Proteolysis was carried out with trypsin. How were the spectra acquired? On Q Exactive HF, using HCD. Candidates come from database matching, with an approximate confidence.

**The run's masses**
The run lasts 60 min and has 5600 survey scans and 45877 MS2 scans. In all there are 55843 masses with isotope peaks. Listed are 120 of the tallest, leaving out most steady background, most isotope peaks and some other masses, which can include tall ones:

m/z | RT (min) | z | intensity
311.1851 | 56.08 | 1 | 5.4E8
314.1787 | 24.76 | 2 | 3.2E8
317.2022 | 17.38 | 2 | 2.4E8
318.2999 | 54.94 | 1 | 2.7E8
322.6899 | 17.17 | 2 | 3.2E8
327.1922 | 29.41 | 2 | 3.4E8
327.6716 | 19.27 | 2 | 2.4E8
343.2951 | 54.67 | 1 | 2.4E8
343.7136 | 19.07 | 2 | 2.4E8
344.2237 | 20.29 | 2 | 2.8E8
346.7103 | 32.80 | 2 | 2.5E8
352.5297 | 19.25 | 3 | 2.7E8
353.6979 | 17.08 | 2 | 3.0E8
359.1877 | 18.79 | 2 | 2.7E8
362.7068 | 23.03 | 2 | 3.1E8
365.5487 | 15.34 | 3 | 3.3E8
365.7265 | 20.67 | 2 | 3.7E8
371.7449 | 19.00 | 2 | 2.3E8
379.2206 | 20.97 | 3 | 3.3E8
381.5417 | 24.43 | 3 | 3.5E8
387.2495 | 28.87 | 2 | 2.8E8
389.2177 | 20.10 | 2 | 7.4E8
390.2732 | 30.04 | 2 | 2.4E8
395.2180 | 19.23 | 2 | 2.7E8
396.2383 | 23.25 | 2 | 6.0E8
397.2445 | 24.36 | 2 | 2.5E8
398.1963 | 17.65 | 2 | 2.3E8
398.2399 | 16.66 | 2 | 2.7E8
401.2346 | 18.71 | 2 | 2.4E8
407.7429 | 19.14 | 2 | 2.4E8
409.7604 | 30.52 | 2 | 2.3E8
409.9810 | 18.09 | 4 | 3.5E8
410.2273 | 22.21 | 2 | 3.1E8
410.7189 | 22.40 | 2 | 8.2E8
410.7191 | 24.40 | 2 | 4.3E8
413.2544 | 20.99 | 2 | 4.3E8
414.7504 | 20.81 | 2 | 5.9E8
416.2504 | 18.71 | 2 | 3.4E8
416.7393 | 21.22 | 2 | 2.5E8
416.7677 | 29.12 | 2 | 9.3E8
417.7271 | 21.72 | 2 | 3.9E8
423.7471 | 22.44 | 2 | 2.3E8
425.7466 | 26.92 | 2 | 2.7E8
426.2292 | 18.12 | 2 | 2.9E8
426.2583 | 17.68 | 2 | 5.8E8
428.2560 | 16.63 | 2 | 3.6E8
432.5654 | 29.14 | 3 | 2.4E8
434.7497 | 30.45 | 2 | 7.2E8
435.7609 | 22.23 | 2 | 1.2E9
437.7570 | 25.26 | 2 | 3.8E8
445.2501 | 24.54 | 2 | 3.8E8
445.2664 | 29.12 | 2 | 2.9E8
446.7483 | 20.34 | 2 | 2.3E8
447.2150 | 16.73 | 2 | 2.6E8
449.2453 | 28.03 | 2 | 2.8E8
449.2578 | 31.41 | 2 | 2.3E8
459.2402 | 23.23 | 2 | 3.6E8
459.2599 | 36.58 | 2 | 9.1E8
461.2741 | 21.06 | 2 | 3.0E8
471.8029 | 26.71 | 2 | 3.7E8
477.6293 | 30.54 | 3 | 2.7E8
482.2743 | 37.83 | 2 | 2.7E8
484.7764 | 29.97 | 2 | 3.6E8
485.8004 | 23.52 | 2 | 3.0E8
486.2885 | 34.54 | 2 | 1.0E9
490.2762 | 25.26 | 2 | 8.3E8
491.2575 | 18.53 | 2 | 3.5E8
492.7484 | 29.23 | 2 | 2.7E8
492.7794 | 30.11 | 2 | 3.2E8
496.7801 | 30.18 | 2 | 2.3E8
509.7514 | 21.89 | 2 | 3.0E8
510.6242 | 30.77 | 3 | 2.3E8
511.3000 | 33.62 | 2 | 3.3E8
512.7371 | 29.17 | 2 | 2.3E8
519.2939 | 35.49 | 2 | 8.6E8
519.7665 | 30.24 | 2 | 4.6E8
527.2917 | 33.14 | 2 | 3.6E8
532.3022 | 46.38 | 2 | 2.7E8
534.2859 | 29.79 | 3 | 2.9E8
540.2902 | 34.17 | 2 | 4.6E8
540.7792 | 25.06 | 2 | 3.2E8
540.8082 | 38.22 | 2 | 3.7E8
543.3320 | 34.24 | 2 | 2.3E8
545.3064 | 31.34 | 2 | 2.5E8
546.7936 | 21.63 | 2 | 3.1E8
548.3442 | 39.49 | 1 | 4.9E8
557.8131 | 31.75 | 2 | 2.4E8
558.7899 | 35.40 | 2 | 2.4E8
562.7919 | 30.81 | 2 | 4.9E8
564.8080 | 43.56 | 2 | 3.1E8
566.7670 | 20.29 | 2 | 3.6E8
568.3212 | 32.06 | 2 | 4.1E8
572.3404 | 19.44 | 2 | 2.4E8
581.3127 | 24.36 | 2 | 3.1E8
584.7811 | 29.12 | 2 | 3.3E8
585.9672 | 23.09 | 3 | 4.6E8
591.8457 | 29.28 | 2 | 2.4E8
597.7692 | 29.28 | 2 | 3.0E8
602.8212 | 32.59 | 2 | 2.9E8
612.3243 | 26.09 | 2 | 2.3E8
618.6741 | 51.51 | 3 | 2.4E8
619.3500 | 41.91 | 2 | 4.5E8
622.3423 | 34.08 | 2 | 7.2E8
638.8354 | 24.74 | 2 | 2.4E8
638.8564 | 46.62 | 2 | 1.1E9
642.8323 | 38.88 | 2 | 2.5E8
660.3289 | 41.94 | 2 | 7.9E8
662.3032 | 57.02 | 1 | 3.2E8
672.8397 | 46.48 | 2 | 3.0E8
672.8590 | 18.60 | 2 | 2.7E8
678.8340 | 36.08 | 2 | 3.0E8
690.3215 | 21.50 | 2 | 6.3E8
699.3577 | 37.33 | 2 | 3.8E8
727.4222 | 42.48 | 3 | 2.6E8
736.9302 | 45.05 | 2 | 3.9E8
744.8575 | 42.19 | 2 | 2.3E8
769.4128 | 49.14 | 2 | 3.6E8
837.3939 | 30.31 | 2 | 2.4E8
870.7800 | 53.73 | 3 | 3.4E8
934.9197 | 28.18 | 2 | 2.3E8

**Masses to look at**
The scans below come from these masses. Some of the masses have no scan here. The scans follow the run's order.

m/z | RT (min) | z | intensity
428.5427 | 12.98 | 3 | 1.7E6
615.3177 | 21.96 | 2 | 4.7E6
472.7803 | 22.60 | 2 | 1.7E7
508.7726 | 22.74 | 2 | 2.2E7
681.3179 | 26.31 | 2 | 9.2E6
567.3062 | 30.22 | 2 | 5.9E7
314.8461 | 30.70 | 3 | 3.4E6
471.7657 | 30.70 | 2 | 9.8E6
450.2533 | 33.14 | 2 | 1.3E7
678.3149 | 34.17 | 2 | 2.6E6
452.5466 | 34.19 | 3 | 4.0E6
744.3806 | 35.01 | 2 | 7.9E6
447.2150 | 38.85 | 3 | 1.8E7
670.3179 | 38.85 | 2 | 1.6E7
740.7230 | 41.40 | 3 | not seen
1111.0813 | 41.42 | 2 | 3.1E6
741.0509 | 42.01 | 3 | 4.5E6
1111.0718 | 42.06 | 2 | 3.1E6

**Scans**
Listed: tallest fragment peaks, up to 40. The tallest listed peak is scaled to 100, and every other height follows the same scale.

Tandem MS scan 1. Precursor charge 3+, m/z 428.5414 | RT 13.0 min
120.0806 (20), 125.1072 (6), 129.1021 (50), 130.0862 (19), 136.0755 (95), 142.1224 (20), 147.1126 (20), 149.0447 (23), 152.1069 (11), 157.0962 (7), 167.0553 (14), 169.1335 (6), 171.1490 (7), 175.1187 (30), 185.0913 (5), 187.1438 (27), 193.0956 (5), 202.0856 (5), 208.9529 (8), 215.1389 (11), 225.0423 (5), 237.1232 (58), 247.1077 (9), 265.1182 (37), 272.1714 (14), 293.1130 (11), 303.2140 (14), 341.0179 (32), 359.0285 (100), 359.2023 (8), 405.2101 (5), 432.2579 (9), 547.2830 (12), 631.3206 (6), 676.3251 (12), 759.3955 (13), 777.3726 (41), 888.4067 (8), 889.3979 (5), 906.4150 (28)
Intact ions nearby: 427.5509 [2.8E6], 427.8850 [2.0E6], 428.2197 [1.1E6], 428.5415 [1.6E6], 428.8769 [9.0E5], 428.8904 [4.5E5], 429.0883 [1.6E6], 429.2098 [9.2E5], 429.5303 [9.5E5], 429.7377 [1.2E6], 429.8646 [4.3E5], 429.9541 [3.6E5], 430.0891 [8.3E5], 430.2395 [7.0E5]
Ranking:
#1 LTYETEDEKR (high)
Matched peaks: Imm-Y at 136.0755 | y6 at 777.3726 | y1 at 175.1187 | y7 at 906.4150 | a2 at 187.1438 | y2 at 303.2140 | y4 at 547.2830 | y5 at 676.3251 | b2 at 215.1389 | y3 at 432.2579 | y7-18 at 888.4067

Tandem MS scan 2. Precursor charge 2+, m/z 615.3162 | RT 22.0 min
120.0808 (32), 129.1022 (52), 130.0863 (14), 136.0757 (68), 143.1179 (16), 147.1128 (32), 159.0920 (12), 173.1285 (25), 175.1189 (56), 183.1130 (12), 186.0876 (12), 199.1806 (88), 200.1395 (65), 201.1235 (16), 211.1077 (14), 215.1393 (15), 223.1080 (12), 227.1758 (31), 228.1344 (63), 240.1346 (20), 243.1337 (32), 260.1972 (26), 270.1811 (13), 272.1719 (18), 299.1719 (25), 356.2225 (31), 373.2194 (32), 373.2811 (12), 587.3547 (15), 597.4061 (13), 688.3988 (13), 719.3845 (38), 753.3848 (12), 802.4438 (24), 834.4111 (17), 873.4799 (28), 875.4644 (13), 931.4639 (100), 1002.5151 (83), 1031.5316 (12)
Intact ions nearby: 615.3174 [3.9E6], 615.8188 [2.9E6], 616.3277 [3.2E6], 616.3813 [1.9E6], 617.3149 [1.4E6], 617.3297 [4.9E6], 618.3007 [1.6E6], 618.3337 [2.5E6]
Ranking:
#1 NLAPDGQYVPR (fairly high)
Matched peaks: y8 at 931.4639 | Imm-Y at 136.0757 | a2 at 200.1395 | b2 at 228.1344 | y1 at 175.1189 | y6 at 719.3845 | b3 at 299.1719 | y2 at 272.1719 | y7 at 834.4111 | b2-17 at 211.1077 | internal GQ at 186.0876

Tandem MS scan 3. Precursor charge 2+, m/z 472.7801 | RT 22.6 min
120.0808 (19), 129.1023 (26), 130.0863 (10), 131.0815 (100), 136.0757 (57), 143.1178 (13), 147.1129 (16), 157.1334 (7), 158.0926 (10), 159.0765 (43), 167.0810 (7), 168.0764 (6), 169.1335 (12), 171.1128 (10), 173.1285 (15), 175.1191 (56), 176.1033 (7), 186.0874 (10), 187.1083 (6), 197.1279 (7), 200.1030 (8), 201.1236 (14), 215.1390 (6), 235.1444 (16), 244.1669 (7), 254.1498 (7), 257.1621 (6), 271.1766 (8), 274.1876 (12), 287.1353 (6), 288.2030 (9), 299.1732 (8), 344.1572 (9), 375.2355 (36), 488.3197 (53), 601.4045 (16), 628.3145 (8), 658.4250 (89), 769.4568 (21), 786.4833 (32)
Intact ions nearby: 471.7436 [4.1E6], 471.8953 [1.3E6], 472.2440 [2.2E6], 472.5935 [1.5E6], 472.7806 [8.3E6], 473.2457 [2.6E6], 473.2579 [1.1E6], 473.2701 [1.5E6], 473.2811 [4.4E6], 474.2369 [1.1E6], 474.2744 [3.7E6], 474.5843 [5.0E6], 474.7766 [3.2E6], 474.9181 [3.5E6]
Ranking:
#1 GTQGILLSR (fairly high)
Matched peaks: a2 at 131.0815 | y6 at 658.4250 | y1 at 175.1191 | y4 at 488.3197 | b2 at 159.0765 | y3 at 375.2355 | y7 at 786.4833 | y7-17 at 769.4568 | y5 at 601.4045 | internal LS-28 at 173.1285 | internal LS at 201.1236 | internal GI-28 at 143.1178 | internal QG at 186.0874 | y1-17 at 158.0926 | internal GI at 171.1128 | b4 at 344.1572 | internal QGI at 299.1732 | b3 at 287.1353

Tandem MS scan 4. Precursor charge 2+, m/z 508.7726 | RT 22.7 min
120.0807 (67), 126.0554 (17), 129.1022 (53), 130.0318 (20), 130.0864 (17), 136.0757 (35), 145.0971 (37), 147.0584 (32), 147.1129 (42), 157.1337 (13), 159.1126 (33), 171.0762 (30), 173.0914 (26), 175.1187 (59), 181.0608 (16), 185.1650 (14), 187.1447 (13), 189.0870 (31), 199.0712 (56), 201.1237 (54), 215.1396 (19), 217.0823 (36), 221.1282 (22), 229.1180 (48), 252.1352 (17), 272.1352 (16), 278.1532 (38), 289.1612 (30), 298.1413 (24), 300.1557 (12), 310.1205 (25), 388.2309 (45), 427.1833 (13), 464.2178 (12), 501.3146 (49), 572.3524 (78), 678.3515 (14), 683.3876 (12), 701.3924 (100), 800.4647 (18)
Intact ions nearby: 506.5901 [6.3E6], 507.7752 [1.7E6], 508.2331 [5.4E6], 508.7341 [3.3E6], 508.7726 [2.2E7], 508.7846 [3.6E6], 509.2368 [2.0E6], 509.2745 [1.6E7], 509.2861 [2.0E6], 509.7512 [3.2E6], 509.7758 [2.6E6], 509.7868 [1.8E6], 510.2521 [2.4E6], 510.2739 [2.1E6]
Ranking:
#1 ESVEALVNR (high)
Matched peaks: y6 at 701.3924 | y5 at 572.3524 | y1 at 175.1187 | b2-18 at 199.0712 | internal VE-28 at 201.1237 | y4 at 501.3146 | internal VE at 229.1180 | y3 at 388.2309 | b2 at 217.0823 | a2 at 189.0870 | y2 at 289.1612 | b3-18 at 298.1413 | y7 at 800.4647 | y2-17 at 272.1352 | b4-18 at 427.1833 | internal VEA at 300.1557 | y6-18 at 683.3876

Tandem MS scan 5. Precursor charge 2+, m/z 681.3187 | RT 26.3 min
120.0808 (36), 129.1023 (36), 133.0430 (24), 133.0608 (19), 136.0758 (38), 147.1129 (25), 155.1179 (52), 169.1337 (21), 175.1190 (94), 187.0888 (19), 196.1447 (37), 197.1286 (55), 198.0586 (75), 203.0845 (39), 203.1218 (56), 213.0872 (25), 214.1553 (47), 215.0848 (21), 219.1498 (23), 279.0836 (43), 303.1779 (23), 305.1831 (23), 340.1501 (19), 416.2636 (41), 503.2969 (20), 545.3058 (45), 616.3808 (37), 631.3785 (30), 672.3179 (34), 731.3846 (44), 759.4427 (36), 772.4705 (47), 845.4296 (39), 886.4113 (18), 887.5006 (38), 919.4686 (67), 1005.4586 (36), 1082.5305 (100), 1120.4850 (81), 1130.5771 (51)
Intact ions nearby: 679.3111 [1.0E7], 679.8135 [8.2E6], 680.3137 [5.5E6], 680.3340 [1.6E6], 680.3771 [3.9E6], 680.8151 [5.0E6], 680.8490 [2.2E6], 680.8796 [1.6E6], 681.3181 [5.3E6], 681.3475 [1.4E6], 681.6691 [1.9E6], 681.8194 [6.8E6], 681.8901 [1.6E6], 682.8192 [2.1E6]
Ranking:
#1 QLDC[+57.0215]NWELQR (high)
Matched peaks: y1 at 175.1190 | y8 at 1120.4850 | a2 at 214.1553 | y4 at 545.3058 | y5 at 731.3846 | y3 at 416.2636 | y6 at 845.4296 | y7 at 1005.4586 | parent-18^2 at 672.3179 | Imm-C(cam) at 133.0430 | y2 at 303.1779 | b3-17 at 340.1501

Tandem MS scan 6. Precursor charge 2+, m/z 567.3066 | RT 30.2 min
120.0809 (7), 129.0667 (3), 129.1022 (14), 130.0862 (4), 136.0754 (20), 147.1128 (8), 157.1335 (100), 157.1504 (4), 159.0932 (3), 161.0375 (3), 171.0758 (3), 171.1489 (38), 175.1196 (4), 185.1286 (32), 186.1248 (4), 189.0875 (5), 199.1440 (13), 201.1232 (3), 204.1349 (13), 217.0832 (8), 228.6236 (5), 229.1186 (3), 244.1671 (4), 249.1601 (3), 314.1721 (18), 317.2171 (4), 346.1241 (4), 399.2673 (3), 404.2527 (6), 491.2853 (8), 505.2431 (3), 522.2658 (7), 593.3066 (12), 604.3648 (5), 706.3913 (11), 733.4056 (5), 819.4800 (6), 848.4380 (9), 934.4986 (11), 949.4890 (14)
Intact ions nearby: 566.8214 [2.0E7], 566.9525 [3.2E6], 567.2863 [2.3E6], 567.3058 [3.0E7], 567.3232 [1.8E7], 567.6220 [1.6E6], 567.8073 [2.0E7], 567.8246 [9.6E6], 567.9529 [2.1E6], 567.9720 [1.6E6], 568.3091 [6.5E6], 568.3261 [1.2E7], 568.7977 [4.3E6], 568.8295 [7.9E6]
Ranking:
#1 ALTDELSSLGK (high)
Matched peaks: a2 at 157.1335 | b2 at 185.1286 | y1-18 at 129.1022 | y9 at 949.4890 | y2 at 204.1349 | y8 at 848.4380 | y5 at 491.2853 | internal TD at 217.0832 | y1 at 147.1128 | y4 at 404.2527 | y6 at 604.3648 | internal TD-28 at 189.0875 | y7 at 733.4056 | y2-18 at 186.1248 | y1-17 at 130.0862 | y3 at 317.2171 | internal TDE at 346.1241 | internal LS at 201.1232

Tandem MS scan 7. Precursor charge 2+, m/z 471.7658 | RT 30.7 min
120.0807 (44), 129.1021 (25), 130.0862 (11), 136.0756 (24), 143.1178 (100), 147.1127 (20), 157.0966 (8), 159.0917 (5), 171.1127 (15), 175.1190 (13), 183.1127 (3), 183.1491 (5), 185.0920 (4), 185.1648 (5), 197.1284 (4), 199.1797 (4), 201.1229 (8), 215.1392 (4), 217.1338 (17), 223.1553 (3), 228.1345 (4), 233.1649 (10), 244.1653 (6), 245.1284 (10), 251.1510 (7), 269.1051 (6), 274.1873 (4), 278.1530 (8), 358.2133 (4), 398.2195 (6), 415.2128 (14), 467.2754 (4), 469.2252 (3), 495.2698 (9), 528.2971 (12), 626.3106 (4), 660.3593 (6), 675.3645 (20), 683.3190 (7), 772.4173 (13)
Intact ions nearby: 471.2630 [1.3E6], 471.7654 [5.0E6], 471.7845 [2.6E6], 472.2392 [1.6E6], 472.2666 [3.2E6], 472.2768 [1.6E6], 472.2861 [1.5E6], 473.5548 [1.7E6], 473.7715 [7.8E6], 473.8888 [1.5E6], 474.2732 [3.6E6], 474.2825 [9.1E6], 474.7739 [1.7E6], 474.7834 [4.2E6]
Ranking:
#1 GLPFLHMK (high)
Matched peaks: a2 at 143.1178 | Imm-F at 120.0807 | y1-18 at 129.1021 | y1 at 147.1127 | y5 at 675.3645 | internal PF-28 at 217.1338 | b2 at 171.1127 | y3 at 415.2128 | y6 at 772.4173 | y4 at 528.2971 | y1-17 at 130.0862 | internal PF at 245.1284 | internal PFLH at 495.2698 | y2 at 278.1530 | internal LH at 251.1510 | internal FLH at 398.2195 | internal HM at 269.1051 | internal LPF at 358.2133 | internal PFLHM at 626.3106 | internal LH-28 at 223.1553

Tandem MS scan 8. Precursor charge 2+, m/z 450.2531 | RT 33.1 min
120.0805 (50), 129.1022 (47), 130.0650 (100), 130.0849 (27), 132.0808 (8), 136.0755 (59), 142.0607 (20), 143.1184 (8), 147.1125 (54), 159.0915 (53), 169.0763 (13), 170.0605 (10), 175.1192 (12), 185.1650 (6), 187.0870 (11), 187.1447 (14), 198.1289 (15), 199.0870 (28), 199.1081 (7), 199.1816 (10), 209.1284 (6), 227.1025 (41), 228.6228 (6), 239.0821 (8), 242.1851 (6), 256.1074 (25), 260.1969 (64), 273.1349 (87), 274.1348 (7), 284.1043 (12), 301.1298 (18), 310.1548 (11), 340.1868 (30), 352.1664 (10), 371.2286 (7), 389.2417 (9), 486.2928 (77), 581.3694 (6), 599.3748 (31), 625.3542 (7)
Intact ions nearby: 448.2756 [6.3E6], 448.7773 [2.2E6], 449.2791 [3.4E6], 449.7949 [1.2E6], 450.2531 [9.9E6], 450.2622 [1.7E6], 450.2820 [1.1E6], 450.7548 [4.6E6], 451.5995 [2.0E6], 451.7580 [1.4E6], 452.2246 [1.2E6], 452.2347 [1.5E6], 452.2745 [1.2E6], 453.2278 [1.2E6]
Ranking:
#1 NWLPELK (high)
Matched peaks: a2 at 273.1349 | y4 at 486.2928 | y2 at 260.1969 | y1 at 147.1125 | Imm-W at 159.0915 | y1-18 at 129.1022 | internal PE at 227.1025 | y5 at 599.3748 | internal LPE at 340.1868 | y1-17 at 130.0849 | b2 at 301.1298 | b2-17 at 284.1043 | y3 at 389.2417 | internal PE-28 at 199.1081 | y3-18 at 371.2286 | y2-18 at 242.1851 | y5-18 at 581.3694

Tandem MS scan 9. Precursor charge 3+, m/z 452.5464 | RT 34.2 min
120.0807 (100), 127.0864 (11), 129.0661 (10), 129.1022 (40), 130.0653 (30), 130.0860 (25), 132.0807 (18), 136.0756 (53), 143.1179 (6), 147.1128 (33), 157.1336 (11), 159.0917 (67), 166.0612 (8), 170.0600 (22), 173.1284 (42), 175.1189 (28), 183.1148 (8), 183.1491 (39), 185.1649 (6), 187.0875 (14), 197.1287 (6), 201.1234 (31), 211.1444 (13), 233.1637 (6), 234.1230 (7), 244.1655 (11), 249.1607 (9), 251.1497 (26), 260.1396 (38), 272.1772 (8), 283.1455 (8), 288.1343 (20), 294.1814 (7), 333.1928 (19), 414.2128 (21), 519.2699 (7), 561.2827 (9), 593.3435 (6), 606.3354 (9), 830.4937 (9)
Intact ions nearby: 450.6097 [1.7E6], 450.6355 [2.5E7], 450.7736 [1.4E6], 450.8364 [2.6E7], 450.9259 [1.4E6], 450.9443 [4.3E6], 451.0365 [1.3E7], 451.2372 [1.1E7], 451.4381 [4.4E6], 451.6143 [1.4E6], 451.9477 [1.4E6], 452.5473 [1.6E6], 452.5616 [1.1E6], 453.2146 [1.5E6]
Ranking:
#1 LHYFM[+15.9949]EWWK (high)
Matched peaks: Imm-F at 120.0807 | Imm-W at 159.0917 | Imm-Y at 136.0756 | y1-18 at 129.1022 | y3^2 at 260.1396 | y1 at 147.1128 | b2 at 251.1497 | y1-17 at 130.0860 | b3 at 414.2128 | y2 at 333.1928 | b4 at 561.2827 | y3 at 519.2699

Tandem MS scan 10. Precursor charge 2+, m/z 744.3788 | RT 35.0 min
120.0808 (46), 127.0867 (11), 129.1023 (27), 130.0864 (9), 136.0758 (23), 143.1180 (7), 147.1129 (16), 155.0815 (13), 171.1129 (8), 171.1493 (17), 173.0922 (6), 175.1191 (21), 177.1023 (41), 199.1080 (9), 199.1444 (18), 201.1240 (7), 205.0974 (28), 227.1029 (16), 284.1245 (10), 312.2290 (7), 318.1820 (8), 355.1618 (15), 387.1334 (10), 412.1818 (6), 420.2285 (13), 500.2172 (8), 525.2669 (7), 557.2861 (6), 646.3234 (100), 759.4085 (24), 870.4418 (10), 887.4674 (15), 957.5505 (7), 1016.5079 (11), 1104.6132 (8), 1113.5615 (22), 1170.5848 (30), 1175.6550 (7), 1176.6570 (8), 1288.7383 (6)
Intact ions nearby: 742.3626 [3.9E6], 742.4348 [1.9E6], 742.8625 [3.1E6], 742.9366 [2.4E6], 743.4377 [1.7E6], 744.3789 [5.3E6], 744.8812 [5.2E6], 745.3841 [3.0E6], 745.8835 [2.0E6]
Ranking:
#1 GFLGPEQLPEC[+57.0215]LK (high)
Matched peaks: y5 at 646.3234 | Imm-F at 120.0808 | a2 at 177.1023 | y10 at 1170.5848 | b2 at 205.0974 | y1-18 at 129.1023 | y6 at 759.4085 | y9 at 1113.5615 | y1 at 147.1129 | internal PE at 227.1029 | y7 at 887.4674 | internal PEQ at 355.1618 | y3 at 420.2285 | internal GP at 155.0815 | y8 at 1016.5079 | internal GP-28 at 127.0867 | y7-17 at 870.4418 | internal PEC[+57.0215] at 387.1334 | internal GPE at 284.1245 | y1-17 at 130.0864 | internal PE-28 at 199.1080 | internal LPEC[+57.0215] at 500.2172 | internal LG at 171.1129 | b3 at 318.1820 | internal LG-28 at 143.1180 | y9^2 at 557.2861 | internal GPEQ at 412.1818

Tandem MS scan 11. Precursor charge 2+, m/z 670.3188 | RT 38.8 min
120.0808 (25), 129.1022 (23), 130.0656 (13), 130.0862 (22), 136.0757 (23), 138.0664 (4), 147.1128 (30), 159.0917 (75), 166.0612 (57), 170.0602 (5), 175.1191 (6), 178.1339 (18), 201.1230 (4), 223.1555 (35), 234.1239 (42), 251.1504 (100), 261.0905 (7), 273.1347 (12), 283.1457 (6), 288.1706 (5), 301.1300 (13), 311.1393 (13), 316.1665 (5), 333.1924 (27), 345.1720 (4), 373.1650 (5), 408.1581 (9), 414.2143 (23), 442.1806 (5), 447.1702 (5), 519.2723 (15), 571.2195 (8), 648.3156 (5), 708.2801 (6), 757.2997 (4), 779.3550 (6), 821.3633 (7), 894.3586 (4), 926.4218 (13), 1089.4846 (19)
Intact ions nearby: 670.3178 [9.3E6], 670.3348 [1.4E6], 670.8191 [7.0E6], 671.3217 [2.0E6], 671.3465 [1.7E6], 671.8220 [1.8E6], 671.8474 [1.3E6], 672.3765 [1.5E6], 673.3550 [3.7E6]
Against scan 9, this peptide measures about 15.99 Da lighter. Recurring here: that scan's b2, b3, y1, y2 and y3.
Ranking:
#1 LHYFMEWWK (high)
Matched peaks: b2 at 251.1504 | Imm-W at 159.0917 | a2 at 223.1555 | y1 at 147.1128 | y2 at 333.1924 | Imm-F at 120.0808 | b3 at 414.2143 | y1-18 at 129.1022 | Imm-Y at 136.0757 | y1-17 at 130.0862 | y7 at 1089.4846 | y3 at 519.2723 | internal HY at 301.1300 | y6 at 926.4218 | internal YF at 311.1393 | internal HY-28 at 273.1347 | internal FME at 408.1581 | internal YFME at 571.2195 | b6 at 821.3633 | internal ME at 261.0905 | y5 at 779.3550 | internal YF-28 at 283.1457 | y4 at 648.3156 | internal MEW at 447.1702 | internal YFM at 442.1806 | internal WW at 373.1650 | y2-17 at 316.1665 | internal WW-28 at 345.1720

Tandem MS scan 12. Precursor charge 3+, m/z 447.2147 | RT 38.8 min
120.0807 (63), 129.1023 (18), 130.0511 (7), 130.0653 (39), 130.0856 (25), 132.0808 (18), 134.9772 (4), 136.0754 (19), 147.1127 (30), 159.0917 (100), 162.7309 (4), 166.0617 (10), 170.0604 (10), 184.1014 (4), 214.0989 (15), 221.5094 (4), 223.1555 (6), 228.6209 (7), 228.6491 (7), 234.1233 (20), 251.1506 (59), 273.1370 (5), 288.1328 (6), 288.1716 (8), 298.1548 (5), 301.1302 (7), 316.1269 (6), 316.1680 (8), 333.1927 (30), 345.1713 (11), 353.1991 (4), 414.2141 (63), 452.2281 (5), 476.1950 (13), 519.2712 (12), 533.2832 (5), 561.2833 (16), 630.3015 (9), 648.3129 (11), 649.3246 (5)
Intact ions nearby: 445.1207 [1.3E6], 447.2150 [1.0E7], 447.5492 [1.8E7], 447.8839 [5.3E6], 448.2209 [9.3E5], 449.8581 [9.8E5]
Same neutral mass as scan 11, at another charge and at about the same time. Recurring here: scan 11's b2, b3, y1, y2, y3 and y4.
Ranking:
#1 LHYFMEWWK (high)
Matched peaks: Imm-W at 159.0917 | Imm-F at 120.0807 | b3 at 414.2141 | b2 at 251.1506 | y1 at 147.1127 | y2 at 333.1927 | y1-17 at 130.0856 | Imm-Y at 136.0754 | y1-18 at 129.1023 | b4 at 561.2833 | y3 at 519.2712 | y4 at 648.3129 | y4-18 at 630.3015 | y2-17 at 316.1680 | internal HY at 301.1302 | a2 at 223.1555 | internal EW-28 at 288.1328 | internal EW at 316.1269 | internal HY-28 at 273.1370

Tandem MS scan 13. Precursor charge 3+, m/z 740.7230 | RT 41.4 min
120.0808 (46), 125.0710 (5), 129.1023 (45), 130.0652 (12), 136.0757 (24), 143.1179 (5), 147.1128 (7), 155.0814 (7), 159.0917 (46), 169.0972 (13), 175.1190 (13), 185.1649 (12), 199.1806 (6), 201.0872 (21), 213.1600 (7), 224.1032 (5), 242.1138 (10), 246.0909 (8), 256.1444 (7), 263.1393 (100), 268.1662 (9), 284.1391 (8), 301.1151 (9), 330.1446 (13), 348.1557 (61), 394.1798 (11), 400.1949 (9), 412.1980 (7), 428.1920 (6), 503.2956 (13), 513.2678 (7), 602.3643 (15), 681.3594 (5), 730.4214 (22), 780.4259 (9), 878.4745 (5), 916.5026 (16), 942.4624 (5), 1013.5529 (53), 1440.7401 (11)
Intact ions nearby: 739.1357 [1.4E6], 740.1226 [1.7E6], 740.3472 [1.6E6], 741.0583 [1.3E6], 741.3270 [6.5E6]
Ranking:
#1 IVNGEPAVPGSWPWQVSLQR (high)
Matched peaks: y8 at 1013.5529 | Imm-W at 159.0917 | y6 at 730.4214 | y7 at 916.5026 | y5 at 602.3643 | y1 at 175.1190 | y4 at 503.2956 | a2 at 185.1649 | y12 at 1440.7401 | internal PGS at 242.1138 | b8 at 780.4259 | internal PAV at 268.1662 | internal NGE at 301.1151 | b5 at 513.2678 | internal PWQ at 412.1980 | b2 at 213.1600 | internal PGSW at 428.1920 | b7 at 681.3594 | internal PGS-18 at 224.1032

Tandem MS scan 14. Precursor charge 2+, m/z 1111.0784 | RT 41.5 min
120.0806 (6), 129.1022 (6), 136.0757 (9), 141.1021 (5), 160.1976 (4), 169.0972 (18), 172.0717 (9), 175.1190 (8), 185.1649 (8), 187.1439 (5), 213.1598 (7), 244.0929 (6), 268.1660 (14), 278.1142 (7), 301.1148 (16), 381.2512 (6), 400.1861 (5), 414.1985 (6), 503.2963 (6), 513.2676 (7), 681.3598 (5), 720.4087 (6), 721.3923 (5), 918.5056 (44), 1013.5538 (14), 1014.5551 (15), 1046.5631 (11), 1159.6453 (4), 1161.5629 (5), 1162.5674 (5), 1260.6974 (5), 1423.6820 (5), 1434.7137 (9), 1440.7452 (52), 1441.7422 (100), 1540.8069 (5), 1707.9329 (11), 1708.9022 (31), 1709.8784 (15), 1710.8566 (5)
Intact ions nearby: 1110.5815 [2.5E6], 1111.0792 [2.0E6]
Ranking:
#1 IVNGEPAVPGSWPWQ[+0.9840]VSLQR (very low)
#2 IVNGEPAVPGSWPWQVSLQR isolated at M+1 (very low)
A deamidated peptide is hard to tell from a heavier isotope of the unmodified one.
Matched peaks (first sequence): y12 at 1441.7422 | y15 at 1708.9022 | internal NGE at 301.1148 | y8 at 1014.5551 | internal PAV at 268.1660 | y1 at 175.1190 | a2 at 185.1649 | b2 at 213.1598 | b5 at 513.2676 | y4 at 503.2963 | internal VNGE at 400.1861 | y13 at 1540.8069 | b7 at 681.3598

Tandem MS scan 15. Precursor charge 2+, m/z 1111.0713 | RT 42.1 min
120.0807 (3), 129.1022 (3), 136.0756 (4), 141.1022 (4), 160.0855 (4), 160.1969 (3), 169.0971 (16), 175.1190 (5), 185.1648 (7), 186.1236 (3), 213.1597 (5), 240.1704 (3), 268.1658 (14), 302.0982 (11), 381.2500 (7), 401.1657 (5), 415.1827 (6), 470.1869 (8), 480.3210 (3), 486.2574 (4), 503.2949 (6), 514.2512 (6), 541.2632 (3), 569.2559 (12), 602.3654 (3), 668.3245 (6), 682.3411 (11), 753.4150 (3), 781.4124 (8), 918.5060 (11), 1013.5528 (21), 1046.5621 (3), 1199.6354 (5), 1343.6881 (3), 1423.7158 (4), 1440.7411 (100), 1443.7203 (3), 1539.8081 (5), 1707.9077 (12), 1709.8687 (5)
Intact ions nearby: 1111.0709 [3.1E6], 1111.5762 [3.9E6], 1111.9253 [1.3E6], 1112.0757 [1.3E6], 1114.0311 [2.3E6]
Relative to scan 13, the neutral mass is about 0.98 Da heavier. Shared peaks include that scan's b2, y1, y4, y5, y8 and y12. Moved by the same mass: that scan's b5 to 514.2512, b7 to 682.3411, b8 to 781.4124.
Ranking:
#1 IVN[+0.9840]GEPAVPGSWPWQVSLQR (fairly high)
Matched peaks: y12 at 1440.7411 | y8 at 1013.5528 | internal PA at 169.0971 | internal PAV at 268.1658 | y15 at 1707.9077 | internal N[+0.9840]GE at 302.0982 | b7 at 682.3411 | b8 at 781.4124 | a2 at 185.1648 | y4 at 503.2949 | b5 at 514.2512 | internal VN[+0.9840]GE at 401.1657 | y13 at 1539.8081 | y1 at 175.1190 | y9 at 1199.6354 | b2 at 213.1597 | y12-17 at 1423.7158 | a5 at 486.2574 | internal PA-28 at 141.1022 | y11 at 1343.6881 | a8 at 753.4150 | y5 at 602.3654

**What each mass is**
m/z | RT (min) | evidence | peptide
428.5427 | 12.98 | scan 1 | LTYETEDEKR
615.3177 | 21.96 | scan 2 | NLAPDGQYVPR
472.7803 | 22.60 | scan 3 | GTQGILLSR
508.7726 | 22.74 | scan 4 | ESVEALVNR
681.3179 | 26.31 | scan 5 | QLDC[+57.0215]NWELQR
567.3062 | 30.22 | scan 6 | ALTDELSSLGK
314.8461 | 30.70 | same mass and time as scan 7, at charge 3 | GLPFLHMK
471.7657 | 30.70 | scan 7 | GLPFLHMK
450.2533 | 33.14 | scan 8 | NWLPELK
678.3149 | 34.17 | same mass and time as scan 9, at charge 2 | LHYFM[+15.9949]EWWK
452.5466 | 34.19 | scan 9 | LHYFM[+15.9949]EWWK
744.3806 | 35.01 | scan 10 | GFLGPEQLPEC[+57.0215]LK
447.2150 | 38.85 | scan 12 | LHYFMEWWK
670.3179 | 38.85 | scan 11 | LHYFMEWWK
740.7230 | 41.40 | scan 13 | IVNGEPAVPGSWPWQVSLQR
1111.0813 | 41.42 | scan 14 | IVNGEPAVPGSWPWQ[+0.9840]VSLQR (only a guess)
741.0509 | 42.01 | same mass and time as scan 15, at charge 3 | IVN[+0.9840]GEPAVPGSWPWQVSLQR
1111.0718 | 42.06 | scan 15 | IVN[+0.9840]GEPAVPGSWPWQVSLQR